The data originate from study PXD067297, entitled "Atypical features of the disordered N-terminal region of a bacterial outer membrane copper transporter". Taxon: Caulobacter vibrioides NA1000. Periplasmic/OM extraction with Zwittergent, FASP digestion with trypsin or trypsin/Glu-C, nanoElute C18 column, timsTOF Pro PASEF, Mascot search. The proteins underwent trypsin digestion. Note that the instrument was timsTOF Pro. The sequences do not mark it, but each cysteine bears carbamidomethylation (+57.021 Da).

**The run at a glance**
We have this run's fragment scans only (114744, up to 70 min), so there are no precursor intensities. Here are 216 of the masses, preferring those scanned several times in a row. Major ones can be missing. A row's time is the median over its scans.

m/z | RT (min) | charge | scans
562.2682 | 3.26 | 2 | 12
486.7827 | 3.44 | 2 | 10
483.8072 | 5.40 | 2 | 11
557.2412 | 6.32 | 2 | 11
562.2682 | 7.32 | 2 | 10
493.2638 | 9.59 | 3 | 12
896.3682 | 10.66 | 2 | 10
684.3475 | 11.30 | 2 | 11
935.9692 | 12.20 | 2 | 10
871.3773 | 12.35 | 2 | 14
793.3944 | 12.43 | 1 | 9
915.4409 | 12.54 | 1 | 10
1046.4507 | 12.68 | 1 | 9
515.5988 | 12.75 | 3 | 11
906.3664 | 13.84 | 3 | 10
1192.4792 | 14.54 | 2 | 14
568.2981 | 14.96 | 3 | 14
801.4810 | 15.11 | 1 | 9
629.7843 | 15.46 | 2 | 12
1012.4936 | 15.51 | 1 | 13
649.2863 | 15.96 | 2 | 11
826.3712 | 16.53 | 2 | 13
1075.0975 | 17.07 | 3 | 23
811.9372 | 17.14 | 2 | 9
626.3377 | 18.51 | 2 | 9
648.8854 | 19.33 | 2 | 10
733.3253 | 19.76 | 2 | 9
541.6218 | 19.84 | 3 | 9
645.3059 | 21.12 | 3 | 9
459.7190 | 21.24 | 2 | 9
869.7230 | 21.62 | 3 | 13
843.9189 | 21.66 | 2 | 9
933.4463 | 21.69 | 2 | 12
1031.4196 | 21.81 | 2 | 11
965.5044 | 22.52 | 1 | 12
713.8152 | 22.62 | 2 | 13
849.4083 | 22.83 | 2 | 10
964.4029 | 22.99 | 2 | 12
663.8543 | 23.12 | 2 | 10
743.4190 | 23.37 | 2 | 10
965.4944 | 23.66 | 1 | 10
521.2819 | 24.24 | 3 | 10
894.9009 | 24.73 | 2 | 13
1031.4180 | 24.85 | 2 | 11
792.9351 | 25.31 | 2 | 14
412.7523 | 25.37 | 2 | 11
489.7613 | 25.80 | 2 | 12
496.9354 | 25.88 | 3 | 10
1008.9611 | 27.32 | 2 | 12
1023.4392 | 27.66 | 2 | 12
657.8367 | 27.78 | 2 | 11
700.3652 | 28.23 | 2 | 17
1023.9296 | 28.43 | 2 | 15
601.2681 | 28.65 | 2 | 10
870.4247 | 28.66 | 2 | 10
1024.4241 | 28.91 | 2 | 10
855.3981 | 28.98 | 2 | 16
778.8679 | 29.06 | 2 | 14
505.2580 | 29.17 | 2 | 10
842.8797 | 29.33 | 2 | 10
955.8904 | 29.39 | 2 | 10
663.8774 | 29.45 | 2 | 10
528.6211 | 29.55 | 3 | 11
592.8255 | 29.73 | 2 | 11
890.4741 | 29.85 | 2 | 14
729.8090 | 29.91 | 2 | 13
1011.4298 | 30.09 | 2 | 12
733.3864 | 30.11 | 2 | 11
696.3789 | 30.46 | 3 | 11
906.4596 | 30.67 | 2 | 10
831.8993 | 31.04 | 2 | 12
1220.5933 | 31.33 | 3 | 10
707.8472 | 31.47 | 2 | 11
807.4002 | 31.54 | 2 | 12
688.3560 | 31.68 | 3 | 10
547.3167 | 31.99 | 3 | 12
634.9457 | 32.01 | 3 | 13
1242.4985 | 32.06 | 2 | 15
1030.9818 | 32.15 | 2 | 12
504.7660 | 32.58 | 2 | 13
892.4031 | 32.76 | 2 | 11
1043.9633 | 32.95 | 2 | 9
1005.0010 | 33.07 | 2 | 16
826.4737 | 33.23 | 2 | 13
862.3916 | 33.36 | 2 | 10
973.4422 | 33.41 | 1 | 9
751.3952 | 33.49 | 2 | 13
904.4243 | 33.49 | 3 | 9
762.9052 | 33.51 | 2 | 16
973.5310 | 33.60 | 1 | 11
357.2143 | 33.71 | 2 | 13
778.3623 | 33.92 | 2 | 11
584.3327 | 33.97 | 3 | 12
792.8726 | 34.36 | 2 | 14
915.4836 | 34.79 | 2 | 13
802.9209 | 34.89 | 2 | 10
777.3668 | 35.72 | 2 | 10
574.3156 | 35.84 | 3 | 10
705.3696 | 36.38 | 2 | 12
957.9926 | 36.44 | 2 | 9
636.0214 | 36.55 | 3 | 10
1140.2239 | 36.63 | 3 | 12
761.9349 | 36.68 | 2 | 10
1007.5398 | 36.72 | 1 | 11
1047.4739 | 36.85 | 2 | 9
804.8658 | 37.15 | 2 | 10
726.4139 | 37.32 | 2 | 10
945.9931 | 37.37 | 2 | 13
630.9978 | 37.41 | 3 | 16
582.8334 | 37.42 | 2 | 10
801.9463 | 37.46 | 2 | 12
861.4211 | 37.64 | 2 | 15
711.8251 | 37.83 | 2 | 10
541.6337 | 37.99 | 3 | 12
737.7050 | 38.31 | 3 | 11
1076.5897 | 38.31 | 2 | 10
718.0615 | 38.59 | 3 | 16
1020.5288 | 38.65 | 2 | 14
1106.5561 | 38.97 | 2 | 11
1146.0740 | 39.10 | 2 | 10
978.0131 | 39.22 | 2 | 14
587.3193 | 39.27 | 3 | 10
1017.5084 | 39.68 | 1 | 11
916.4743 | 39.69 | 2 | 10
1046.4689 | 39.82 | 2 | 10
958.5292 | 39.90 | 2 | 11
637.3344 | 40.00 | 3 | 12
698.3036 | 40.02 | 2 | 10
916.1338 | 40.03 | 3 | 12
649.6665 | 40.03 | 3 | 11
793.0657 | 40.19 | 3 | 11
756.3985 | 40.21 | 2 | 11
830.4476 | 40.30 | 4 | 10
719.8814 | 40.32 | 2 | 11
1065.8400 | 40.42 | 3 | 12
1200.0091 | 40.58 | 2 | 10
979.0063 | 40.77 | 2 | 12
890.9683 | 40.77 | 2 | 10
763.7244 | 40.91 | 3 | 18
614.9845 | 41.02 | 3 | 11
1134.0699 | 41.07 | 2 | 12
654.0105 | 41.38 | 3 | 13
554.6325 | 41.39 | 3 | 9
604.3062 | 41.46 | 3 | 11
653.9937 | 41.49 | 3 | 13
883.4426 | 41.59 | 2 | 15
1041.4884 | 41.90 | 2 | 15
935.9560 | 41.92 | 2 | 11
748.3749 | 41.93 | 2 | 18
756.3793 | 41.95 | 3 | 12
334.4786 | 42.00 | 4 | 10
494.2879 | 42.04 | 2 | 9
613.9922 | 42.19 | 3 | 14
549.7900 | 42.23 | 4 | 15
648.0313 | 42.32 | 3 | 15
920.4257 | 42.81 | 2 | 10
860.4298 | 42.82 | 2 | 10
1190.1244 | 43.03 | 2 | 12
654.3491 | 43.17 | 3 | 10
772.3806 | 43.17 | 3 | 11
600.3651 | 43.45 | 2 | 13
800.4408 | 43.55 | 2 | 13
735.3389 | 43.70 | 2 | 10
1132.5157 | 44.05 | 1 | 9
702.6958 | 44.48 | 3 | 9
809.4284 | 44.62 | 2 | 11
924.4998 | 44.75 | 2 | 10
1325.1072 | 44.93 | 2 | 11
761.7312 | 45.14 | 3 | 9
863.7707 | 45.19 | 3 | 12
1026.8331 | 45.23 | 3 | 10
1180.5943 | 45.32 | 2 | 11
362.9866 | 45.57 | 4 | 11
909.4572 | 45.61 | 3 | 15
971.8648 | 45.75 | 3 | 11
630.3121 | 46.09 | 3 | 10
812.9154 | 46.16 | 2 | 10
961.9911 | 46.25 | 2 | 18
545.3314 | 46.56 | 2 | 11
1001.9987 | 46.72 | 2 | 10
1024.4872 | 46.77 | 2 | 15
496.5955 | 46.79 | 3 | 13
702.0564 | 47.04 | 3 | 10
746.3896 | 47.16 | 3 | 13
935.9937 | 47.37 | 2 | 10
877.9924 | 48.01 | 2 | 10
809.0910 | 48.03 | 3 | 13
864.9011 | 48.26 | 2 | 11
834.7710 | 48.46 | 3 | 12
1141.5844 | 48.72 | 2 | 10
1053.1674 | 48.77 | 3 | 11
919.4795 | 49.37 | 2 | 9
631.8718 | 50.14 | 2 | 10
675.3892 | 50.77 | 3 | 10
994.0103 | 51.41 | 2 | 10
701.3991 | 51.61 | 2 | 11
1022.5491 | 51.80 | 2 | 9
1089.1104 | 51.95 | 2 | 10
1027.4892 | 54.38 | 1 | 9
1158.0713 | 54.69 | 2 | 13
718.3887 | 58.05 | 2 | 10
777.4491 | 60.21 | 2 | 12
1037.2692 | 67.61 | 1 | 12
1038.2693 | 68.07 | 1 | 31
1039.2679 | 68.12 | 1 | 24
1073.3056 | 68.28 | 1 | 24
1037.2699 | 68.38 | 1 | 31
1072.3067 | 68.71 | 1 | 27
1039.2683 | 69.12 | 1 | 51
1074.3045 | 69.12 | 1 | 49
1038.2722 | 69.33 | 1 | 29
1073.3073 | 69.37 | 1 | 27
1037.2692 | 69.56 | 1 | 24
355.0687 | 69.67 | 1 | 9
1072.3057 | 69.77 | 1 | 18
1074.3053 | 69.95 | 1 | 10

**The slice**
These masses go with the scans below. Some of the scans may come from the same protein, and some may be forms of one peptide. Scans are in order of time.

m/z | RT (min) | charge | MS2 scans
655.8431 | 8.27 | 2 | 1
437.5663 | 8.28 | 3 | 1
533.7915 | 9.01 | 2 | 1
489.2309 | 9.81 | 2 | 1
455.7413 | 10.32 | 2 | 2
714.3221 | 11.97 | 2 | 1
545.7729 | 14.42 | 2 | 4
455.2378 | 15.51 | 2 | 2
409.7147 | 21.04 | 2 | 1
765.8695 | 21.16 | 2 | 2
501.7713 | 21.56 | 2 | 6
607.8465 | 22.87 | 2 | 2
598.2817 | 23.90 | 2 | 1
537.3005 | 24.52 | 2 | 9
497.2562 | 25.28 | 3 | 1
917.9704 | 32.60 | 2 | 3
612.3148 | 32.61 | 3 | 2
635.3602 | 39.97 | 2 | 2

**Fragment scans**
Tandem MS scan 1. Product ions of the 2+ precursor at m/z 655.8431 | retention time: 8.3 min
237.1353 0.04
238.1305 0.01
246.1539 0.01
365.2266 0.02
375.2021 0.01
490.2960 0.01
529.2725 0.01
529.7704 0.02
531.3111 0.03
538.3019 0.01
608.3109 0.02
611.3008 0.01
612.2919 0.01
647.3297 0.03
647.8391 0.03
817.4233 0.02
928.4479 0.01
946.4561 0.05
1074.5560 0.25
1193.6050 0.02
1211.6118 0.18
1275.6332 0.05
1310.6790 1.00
Assignments:
mz,ion
246.1539,y_2
375.2021,y_3
817.4233,y_7
946.4561,y_8
1074.5560,y_9
1211.6118,y_10
237.1353,b_2
365.2266,b_3
608.3109,b_5
928.4479,y_8-18
529.2725,y_9-17^2
1193.6050,y_10-18
647.3297,parent-17^2
1310.6790,parent
Match: VHKENQSLEAR
ID confidence: 0.99
Protein: diguanylate cyclase (dgcB, A0A0H3CAN8)

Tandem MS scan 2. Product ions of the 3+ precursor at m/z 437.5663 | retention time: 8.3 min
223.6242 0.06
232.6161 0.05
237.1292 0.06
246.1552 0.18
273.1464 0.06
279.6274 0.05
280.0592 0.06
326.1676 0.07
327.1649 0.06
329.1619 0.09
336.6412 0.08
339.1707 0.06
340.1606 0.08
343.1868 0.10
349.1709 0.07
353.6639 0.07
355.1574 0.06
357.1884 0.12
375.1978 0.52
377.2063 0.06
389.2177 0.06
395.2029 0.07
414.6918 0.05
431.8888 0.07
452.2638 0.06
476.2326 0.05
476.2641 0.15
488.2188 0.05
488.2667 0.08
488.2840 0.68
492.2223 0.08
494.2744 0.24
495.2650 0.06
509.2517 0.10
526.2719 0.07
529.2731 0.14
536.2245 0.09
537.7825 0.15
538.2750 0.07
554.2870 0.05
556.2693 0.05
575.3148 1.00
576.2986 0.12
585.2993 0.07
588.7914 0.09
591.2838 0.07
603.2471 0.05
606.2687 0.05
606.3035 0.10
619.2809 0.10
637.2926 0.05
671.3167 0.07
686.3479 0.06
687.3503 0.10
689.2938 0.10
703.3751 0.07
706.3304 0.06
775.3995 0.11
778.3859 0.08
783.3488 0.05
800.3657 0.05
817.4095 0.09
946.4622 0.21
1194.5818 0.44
The same neutral mass as scan 1, at another charge and at about the same time. Shared peaks include scan 1's y_2, y_3, y_7 and y_8.
Assignments:
mz,ion
246.1552,y_2
375.1978,y_3
488.2840,y_4
575.3148,y_5
703.3751,y_6
817.4095,y_7
946.4622,y_8
537.7825,y_9^2
606.3035,y_10^2
494.2744,b_4
357.1884,y_3-18
686.3479,y_6-17
343.1868,y_6-18^2
529.2731,y_9-17^2
1194.5818,y_10-17
476.2641,b_4-18
591.2838,b_5-17
431.8888,parent-17^3
395.2029,int(HKE)
Match: VHKENQSLEAR
ID confidence: 0.99
Protein: diguanylate cyclase (dgcB, A0A0H3CAN8)

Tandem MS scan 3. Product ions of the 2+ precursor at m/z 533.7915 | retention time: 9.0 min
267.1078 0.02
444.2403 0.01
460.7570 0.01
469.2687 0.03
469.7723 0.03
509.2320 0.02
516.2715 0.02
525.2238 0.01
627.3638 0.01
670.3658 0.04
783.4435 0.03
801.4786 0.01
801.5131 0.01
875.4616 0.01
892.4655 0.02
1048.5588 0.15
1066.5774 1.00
Assignments:
mz,ion
469.2687,y_7^2
267.1078,b_2
509.2320,b_4
892.4655,b_7
670.3658,y_5-17
783.4435,y_6-17
460.7570,y_7-17^2
1066.5774,parent
469.7723,y_7^2 iso1
Match: EHLEQVRR
ID confidence: 0.90
Protein: diguanylate cyclase (dgcB, A0A0H3CAN8)

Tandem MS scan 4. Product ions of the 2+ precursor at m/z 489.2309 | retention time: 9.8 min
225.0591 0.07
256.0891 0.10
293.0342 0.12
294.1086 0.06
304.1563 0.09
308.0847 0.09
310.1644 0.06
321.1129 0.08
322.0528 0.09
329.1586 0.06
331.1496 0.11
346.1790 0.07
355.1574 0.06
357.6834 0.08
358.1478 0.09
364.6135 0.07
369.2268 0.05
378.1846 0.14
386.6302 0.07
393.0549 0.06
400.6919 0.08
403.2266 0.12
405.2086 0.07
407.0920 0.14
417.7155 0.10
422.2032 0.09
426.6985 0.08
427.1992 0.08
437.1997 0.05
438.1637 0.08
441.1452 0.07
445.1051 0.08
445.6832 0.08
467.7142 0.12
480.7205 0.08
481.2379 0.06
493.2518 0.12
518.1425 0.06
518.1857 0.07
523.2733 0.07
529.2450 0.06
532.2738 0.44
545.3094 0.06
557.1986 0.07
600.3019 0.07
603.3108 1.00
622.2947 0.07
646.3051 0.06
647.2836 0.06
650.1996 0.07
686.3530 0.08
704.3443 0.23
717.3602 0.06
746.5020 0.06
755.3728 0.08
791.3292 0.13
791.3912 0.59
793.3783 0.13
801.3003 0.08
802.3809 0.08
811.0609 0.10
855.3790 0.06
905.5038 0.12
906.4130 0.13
Assignments:
mz,ion
304.1563,y_2
403.2266,y_3
532.2738,y_4
603.3108,y_5
704.3443,y_6
791.3912,y_7
906.4130,y_8
686.3530,y_6-18
256.0891,b_3-18
480.7205,parent-17^2
Match: ADSTAEVER
ID confidence: 0.99
Protein: diguanylate cyclase (dgcB, A0A0H3CAN8)

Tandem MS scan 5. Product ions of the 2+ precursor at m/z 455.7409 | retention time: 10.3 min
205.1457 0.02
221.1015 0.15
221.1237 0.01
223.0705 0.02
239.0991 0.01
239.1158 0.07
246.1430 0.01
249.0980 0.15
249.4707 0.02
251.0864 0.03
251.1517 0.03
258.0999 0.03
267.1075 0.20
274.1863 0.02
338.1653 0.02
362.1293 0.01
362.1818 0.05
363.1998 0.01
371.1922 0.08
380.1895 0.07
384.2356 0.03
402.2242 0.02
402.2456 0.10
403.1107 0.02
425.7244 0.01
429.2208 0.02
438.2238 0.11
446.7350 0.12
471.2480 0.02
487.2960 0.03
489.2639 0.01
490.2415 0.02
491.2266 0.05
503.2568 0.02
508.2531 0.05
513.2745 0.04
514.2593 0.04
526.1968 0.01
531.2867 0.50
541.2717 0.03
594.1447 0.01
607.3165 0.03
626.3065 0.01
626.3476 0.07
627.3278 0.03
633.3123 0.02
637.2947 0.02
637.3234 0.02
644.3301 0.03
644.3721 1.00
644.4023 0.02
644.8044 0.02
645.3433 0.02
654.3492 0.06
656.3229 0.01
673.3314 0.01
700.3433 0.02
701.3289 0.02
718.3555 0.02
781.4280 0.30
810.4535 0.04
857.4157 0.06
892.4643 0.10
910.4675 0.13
Assignments:
mz,ion
274.1863,y_2
402.2456,y_3
531.2867,y_4
644.3721,y_5
781.4280,y_6
267.1075,b_2
380.1895,b_3
637.2947,b_5
384.2356,y_3-18
513.2745,y_4-18
514.2593,y_4-17
249.0980,b_2-18
362.1818,b_3-18
491.2266,b_4-18
718.3555,b_6-18
239.1158,a_2
446.7350,parent-18^2
910.4675,parent
251.1517,int(HL)
371.1922,int(LEQ)
508.2531,int(HLEQ)
Match: EHLEQVR
ID confidence: 0.99
Protein: diguanylate cyclase (dgcB, A0A0H3CAN8)

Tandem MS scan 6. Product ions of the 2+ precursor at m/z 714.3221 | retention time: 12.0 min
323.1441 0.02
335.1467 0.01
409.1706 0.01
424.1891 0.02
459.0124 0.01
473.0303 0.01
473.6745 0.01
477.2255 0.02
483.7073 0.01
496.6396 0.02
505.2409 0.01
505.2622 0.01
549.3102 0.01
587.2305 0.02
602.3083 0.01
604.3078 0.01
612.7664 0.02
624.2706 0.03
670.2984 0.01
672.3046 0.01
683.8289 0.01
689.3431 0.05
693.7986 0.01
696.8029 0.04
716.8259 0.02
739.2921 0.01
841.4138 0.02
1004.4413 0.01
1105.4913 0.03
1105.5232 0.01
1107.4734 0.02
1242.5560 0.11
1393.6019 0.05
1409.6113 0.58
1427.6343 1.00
Assignments:
mz,ion
335.1467,y_2
505.2622,y_4
602.3083,y_5
689.3431,y_6
1004.4413,y_9
1105.4913,y_10
1242.5560,y_11
323.1441,b_3
424.1891,b_4
624.2706,b_6
739.2921,b_7
672.3046,y_6-17
612.7664,y_11-18^2
477.2255,b_5-18
1427.6343,parent
Match: QGHTAEDSPGLCR
ID confidence: 0.99
Protein: Pyrazinamidase/nicotinamidase (CCNA_01228, A0A0H3C612)

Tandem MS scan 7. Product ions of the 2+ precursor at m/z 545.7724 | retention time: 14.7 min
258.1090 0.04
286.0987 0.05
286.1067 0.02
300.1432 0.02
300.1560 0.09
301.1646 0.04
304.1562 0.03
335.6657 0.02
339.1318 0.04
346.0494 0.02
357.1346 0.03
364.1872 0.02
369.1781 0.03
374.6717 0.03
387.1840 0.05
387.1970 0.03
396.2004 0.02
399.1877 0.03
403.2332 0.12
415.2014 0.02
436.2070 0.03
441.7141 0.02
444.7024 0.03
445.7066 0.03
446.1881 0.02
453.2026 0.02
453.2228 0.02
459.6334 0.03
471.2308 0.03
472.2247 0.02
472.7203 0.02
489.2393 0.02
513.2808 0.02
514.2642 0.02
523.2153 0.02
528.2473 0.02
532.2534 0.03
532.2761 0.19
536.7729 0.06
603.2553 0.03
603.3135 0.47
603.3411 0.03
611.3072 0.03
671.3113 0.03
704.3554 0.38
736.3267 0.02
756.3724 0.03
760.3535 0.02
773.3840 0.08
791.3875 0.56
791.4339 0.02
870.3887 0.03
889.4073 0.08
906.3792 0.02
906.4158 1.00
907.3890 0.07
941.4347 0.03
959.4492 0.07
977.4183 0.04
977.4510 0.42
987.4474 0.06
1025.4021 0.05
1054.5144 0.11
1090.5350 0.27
Relative to scan 4, this peptide measures about 113.08 Da heavier. Shared peaks include that scan's y_2, y_3, y_4, y_5, y_6, y_7 and y_8.
Assignments:
mz,ion
304.1562,y_2
403.2332,y_3
532.2761,y_4
603.3135,y_5
704.3554,y_6
791.3875,y_7
396.2004,y_7^2
906.4158,y_8
977.4510,y_9
489.2393,y_9^2
300.1560,b_3
387.1840,b_4
514.2642,y_4-18
773.3840,y_7-18
387.1970,y_7-18^2
889.4073,y_8-17
444.7024,y_8-18^2
959.4492,y_9-18
369.1781,b_4-18
536.7729,parent-18^2
1090.5350,parent
Match: LADSTAEVER
ID confidence: 0.99
Protein: diguanylate cyclase (dgcB, A0A0H3CAN8)

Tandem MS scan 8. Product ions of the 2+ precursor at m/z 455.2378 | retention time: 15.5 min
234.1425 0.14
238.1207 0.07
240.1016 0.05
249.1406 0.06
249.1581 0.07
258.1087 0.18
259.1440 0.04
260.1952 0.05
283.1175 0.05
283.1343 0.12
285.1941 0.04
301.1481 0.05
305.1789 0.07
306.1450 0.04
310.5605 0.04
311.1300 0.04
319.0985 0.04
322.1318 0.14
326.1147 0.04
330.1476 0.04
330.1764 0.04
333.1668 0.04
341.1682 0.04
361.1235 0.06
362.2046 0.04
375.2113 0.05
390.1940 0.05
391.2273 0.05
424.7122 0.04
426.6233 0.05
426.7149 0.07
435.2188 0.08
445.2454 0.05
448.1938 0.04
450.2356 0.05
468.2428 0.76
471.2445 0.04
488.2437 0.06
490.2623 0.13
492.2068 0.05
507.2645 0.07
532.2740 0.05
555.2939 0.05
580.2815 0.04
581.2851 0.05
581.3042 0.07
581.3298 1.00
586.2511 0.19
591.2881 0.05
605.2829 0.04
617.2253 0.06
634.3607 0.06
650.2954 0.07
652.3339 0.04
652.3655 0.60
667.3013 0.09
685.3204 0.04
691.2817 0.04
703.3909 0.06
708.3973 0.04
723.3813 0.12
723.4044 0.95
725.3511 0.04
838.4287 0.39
Assignments:
mz,ion
234.1425,y_2
305.1789,y_3
468.2428,y_4
581.3298,y_5
652.3655,y_6
723.4044,y_7
362.2046,y_7^2
838.4287,y_8
258.1087,b_3
605.2829,b_6
450.2356,y_4-18
634.3607,y_6-18
240.1016,b_3-18
311.1300,b_4-18
Match: ADAALYASK
ID confidence: 0.99
Protein: diguanylate cyclase (dgcB, A0A0H3CAN8)

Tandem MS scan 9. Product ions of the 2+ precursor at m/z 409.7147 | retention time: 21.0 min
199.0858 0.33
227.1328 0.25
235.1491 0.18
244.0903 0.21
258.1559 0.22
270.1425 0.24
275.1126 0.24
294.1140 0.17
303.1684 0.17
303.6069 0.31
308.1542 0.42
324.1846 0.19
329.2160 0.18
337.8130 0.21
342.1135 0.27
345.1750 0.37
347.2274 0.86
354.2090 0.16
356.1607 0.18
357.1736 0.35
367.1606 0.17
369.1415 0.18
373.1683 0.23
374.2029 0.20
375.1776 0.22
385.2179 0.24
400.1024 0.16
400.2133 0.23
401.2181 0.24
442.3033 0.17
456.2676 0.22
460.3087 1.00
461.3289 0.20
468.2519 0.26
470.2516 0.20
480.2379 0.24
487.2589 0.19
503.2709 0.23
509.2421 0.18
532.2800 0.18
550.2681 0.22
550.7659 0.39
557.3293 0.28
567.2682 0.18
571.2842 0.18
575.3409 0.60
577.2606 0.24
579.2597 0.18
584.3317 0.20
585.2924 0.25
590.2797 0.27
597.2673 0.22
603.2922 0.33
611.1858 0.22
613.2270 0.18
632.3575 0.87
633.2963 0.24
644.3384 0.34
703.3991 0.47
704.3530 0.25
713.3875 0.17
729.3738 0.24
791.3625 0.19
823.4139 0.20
Assignments:
mz,ion
347.2274,y_3
460.3087,y_4
575.3409,y_5
632.3575,y_6
703.3991,y_7
244.0903,b_3
585.2924,b_6
329.2160,y_3-18
442.3033,y_4-18
557.3293,y_5-18
567.2682,b_6-18
357.1736,int(AGDI)
Match: DAGDILSK
ID confidence: 0.50
Alternative assignments: DAGDLLSK [0.50]
Protein: diguanylate cyclase (dgcB, A0A0H3CAN8)

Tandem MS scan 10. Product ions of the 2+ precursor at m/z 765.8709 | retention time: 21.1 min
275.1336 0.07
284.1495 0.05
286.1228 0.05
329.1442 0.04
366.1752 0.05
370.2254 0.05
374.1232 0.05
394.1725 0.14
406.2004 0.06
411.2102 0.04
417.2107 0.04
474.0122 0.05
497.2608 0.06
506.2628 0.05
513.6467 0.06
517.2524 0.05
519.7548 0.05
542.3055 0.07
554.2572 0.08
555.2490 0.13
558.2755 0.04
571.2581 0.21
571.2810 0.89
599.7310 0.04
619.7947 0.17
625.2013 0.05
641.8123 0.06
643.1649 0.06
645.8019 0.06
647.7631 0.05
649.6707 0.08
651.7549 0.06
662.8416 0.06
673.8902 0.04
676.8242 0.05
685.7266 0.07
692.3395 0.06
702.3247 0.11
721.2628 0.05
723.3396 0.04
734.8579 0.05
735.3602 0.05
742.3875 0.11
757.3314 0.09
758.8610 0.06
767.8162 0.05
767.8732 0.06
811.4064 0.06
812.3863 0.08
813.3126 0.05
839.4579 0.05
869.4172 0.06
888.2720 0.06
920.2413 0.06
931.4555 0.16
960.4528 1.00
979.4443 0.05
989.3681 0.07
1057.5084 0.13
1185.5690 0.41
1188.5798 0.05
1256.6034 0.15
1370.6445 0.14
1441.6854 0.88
Assignments:
mz,ion
275.1336,y_3
417.2107,y_5
571.2810,y_7
702.3247,y_8
370.2254,b_3
542.3055,b_5
742.3875,b_7
960.4528,b_9
1057.5084,b_10
1185.5690,b_12
1256.6034,b_13
1370.6445,b_14
1441.6854,b_15
329.1442,y_4-17
554.2572,y_7-17
811.4064,b_8-18
812.3863,b_8-17
406.2004,b_8-18^2
619.7947,b_13-18^2
676.8242,b_14-18^2
286.1228,int(MPG)
Match: NRVTAAESMPGAANAA
ID confidence: 0.99
Protein: diguanylate cyclase (dgcB, A0A0H3CAN8)

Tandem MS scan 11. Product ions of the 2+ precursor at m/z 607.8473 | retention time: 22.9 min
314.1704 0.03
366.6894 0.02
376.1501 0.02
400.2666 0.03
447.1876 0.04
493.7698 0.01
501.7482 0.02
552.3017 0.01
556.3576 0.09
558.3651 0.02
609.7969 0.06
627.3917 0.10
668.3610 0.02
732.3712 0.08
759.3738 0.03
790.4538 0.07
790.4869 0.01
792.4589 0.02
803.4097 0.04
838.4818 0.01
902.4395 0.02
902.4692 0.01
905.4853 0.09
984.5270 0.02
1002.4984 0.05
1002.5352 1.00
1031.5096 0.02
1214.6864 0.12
Assignments:
mz,ion
400.2666,y_3
556.3576,y_5
627.3917,y_6
790.4538,y_7
905.4853,y_8
1002.5352,y_9
984.5270,y_9-18
1214.6864,parent
376.1501,int(PDY)
447.1876,int(PDYA)
Match: LVPDYAGVRPK
ID confidence: 0.99
Protein: Aminobutyraldehyde dehydrogenase (CCNA_03278, A0A0H3CB81)

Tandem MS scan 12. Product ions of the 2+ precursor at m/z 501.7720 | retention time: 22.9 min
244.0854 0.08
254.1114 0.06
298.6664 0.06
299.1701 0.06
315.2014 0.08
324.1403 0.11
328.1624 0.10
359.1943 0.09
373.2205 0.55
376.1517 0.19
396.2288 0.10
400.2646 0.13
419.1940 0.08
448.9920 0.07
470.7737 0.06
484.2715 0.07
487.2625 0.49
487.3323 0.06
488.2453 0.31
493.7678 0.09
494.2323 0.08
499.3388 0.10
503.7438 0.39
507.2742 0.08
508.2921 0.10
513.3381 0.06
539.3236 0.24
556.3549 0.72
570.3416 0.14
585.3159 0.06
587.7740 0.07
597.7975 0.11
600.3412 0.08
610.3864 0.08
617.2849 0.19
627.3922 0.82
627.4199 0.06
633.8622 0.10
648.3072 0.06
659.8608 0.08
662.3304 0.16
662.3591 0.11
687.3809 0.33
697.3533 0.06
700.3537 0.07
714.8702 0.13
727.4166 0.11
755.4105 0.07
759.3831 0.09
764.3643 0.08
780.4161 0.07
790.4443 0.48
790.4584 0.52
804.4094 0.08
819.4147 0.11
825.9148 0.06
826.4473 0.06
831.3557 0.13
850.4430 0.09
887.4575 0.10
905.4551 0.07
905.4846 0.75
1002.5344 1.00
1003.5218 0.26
Compared with scan 11, the neutral mass is about 212.15 Da lighter. Shared peaks include that scan's y_3, y_5, y_6, y_7 and y_8.
Assignments:
mz,ion
400.2646,y_3
499.3388,y_4
556.3549,y_5
627.3922,y_6
790.4584,y_7
905.4846,y_8
376.1517,b_3
759.3831,b_7
539.3236,y_5-17
887.4575,y_8-18
1002.5344,parent
Match: PDYAGVRPK
ID confidence: 0.99
Protein: Aminobutyraldehyde dehydrogenase (CCNA_03278, A0A0H3CB81)

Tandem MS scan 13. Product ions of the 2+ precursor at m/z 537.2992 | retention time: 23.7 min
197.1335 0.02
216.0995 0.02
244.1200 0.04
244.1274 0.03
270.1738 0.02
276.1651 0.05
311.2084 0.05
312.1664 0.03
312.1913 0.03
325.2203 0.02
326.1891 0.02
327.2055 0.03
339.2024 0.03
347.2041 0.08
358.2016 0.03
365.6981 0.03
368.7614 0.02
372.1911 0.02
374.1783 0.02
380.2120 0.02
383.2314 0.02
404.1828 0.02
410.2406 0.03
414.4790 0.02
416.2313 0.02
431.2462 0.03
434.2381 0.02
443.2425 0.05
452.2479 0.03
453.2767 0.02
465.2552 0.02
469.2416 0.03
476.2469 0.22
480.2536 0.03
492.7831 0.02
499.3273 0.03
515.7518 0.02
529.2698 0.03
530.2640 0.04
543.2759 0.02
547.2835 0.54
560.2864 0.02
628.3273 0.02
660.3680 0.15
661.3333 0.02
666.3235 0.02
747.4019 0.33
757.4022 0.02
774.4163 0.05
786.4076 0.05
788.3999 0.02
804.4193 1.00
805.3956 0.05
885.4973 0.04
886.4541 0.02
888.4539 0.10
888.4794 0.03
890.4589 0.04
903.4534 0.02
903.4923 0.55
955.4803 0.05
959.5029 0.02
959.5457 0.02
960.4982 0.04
Assignments:
mz,ion
276.1651,y_2
347.2041,y_3
476.2469,y_4
547.2835,y_5
660.3680,y_6
747.4019,y_7
804.4193,y_8
903.4923,y_9
452.2479,y_9^2
327.2055,b_4
529.2698,y_5-18
530.2640,y_5-17
786.4076,y_8-18
886.4541,y_9-17
443.2425,y_9-18^2
492.7831,y_10-18^2
244.1274,int(VGS)
Match: AVVGSIAEATR
ID confidence: 0.99
Protein: diguanylate cyclase (dgcB, A0A0H3CAN8)
Likely also present: IANLTEHFK/2 at m/z 536.79, with y_4 560.2864, y_5 661.3333, y_6 774.4163, y_7 888.4539

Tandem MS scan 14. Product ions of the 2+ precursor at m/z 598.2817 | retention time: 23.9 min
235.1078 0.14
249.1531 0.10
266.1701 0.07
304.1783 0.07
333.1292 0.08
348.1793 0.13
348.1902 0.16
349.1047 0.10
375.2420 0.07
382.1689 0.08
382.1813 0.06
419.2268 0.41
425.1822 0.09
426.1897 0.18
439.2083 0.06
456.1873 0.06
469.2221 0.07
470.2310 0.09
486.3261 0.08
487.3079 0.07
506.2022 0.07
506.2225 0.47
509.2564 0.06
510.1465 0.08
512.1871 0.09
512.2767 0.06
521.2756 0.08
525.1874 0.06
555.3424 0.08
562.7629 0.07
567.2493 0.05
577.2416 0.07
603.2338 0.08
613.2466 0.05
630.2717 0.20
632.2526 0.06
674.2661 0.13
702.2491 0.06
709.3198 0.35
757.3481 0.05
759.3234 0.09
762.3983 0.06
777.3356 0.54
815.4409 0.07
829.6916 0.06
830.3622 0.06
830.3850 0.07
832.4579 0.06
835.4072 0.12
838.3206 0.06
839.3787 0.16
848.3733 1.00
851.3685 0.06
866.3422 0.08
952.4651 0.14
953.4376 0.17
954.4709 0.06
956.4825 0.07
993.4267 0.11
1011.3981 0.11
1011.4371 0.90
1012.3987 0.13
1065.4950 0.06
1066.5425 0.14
Assignments:
mz,ion
470.2310,y_4
630.2717,y_5
777.3356,y_6
848.3733,y_7
1011.4371,y_8
506.2225,y_8^2
562.7629,y_9^2
348.1902,b_3
419.2268,b_4
613.2466,y_5-17
759.3234,y_6-18
830.3622,y_7-18
993.4267,y_8-18
235.1078,int(YA)
Match: ALYAFCDAHK
ID confidence: 0.99
Protein: Aminobutyraldehyde dehydrogenase (CCNA_03278, A0A0H3CB81)

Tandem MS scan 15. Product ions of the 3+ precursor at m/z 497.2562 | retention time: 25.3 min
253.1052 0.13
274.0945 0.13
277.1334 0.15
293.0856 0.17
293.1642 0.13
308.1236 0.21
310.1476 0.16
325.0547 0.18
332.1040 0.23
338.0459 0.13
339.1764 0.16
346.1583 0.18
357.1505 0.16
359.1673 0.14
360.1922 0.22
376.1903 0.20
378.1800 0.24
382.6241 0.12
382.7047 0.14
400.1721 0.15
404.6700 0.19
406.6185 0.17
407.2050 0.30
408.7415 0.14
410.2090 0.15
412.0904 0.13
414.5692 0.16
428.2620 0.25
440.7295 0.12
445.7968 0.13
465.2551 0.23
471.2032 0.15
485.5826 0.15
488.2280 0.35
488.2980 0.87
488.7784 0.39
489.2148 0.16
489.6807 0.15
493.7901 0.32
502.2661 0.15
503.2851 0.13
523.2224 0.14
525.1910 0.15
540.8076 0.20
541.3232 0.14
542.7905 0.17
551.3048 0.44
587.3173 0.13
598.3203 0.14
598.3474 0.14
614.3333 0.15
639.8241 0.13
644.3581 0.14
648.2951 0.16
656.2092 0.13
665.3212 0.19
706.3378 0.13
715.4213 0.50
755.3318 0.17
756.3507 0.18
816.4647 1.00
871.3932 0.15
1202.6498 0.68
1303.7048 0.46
Assignments:
mz,ion
488.2980,y_4
715.4213,y_6
816.4647,y_7
408.7415,y_7^2
493.7901,y_9^2
551.3048,y_10^2
1202.6498,y_11
1303.7048,y_12
542.7905,y_10-17^2
871.3932,b_9-18
Match: DATTDGLTNLANRK
ID confidence: 0.99
Protein: diguanylate cyclase (dgcB, A0A0H3CAN8)

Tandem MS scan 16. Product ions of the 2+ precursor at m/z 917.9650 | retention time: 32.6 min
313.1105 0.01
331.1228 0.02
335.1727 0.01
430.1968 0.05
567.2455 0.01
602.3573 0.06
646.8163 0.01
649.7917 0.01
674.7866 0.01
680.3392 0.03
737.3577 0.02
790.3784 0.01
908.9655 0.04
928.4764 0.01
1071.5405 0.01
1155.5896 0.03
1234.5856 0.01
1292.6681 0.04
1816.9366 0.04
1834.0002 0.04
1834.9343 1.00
Assignments:
mz,ion
602.3573,y_6
928.4764,y_8
1155.5896,y_11
1292.6681,y_12
331.1228,b_3
430.1968,b_4
680.3392,b_6
737.3577,b_7
313.1105,b_3-18
908.9655,parent-18^2
1834.9343,parent
Match: NSEVIHGGLYYPTGSLK
ID confidence: 0.90
Protein: Aminobutyraldehyde dehydrogenase (CCNA_03278, A0A0H3CB81)

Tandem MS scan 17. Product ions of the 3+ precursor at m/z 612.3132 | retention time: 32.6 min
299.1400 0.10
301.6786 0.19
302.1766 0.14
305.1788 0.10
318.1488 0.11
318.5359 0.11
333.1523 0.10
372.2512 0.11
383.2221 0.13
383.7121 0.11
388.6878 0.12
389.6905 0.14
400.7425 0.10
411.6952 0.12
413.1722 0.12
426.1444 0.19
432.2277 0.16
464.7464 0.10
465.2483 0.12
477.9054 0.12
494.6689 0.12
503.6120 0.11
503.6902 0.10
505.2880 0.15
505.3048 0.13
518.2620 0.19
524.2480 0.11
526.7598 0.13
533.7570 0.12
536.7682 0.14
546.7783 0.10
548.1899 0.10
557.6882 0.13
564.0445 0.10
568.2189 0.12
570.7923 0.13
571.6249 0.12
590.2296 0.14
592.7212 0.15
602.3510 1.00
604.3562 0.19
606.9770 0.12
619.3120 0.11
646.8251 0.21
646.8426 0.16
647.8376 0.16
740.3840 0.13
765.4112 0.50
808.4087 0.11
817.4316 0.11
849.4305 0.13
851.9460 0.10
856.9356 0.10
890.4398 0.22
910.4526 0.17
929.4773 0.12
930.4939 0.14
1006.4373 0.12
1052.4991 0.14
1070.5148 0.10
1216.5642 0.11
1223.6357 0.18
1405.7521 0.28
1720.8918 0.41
Assignments:
mz,ion
505.3048,y_5
602.3510,y_6
301.6786,y_6^2
765.4112,y_7
464.7464,y_8^2
646.8426,y_12^2
1405.7521,y_13
817.4316,y_15^2
1720.8918,y_16
1070.5148,b_10
910.4526,y_8-18
851.9460,y_16-18^2
413.1722,b_4-17
388.6878,b_8-18^2
890.4398,b_9-17
1052.4991,b_10-18
526.7598,b_10-18^2
1216.5642,b_11-17
Match: NSEVIHGGLYYPTGSLK
ID confidence: 0.99
Protein: Aminobutyraldehyde dehydrogenase (CCNA_03278, A0A0H3CB81)

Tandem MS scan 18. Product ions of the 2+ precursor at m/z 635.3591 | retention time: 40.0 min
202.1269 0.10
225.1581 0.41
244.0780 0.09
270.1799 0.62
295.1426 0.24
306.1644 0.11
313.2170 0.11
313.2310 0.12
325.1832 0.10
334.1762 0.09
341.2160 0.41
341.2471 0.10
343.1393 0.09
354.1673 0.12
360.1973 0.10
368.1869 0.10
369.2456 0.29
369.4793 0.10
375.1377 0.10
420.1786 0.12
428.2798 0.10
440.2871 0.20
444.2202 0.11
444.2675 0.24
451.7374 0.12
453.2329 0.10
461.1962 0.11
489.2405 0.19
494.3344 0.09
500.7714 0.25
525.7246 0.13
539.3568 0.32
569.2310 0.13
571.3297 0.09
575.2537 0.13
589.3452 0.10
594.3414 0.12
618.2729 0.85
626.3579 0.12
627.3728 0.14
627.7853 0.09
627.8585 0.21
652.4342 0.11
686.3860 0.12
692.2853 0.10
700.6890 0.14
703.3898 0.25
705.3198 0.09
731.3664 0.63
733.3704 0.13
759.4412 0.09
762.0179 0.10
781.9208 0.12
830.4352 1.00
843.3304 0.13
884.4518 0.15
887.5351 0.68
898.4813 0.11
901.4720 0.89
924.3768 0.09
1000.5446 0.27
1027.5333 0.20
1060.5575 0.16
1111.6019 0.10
Assignments:
mz,ion
360.1973,y_3
489.2405,y_4
618.2729,y_5
731.3664,y_6
830.4352,y_7
901.4720,y_8
1000.5446,y_9
500.7714,y_9^2
270.1799,b_3
369.2456,b_4
440.2871,b_5
539.3568,b_6
652.4342,b_7
884.4518,y_8-17
626.3579,parent-18^2
Match: GLVVAVLEEQGR
ID confidence: 0.99
Protein: Aminobutyraldehyde dehydrogenase (CCNA_03278, A0A0H3CB81)

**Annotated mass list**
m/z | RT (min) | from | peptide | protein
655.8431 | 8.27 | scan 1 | VHKENQSLEAR | dgcB
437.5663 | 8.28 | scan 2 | VHKENQSLEAR | dgcB
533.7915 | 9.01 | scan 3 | EHLEQVRR | dgcB
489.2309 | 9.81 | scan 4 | ADSTAEVER | dgcB
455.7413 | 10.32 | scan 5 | EHLEQVR | dgcB
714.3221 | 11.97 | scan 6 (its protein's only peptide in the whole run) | QGHTAEDSPGLCR | Pyrazinamidase/nicotinamidase (A0A0H3C612) (rests on one peptide)
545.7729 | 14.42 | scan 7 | LADSTAEVER | dgcB
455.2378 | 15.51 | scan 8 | ADAALYASK | dgcB
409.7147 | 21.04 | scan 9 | DAGDILSK (I or L uncertain) | dgcB
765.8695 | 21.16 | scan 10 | NRVTAAESMPGAANAA | dgcB
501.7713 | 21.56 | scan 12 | PDYAGVRPK | Aminobutyraldehyde dehydrogenase (A0A0H3CB81)
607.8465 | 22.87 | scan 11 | LVPDYAGVRPK | Aminobutyraldehyde dehydrogenase (A0A0H3CB81)
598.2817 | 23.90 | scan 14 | ALYAFCDAHK | Aminobutyraldehyde dehydrogenase (A0A0H3CB81)
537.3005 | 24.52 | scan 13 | AVVGSIAEATR | dgcB
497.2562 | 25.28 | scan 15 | DATTDGLTNLANRK | dgcB
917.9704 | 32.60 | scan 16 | NSEVIHGGLYYPTGSLK | Aminobutyraldehyde dehydrogenase (A0A0H3CB81)
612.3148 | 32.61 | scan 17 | NSEVIHGGLYYPTGSLK | Aminobutyraldehyde dehydrogenase (A0A0H3CB81)
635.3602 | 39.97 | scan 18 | GLVVAVLEEQGR | Aminobutyraldehyde dehydrogenase (A0A0H3CB81)

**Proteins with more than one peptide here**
- Scans 1, 2, 3, 4, 5, 7, 8, 9, 10, 13 and 15: 10 peptides of diguanylate cyclase (dgcB, A0A0H3CAN8). These scans cover residues 88-95, 136-146, 148-168, 171-192, 325-333 and 338-353 of its 353 residues.
- Scans 11, 12, 14, 16, 17 and 18: 5 peptides of Aminobutyraldehyde dehydrogenase (CCNA_03278, A0A0H3CB81). These scans cover residues 28-39, 48-64, 74-83 and 309-319 of its 372 residues.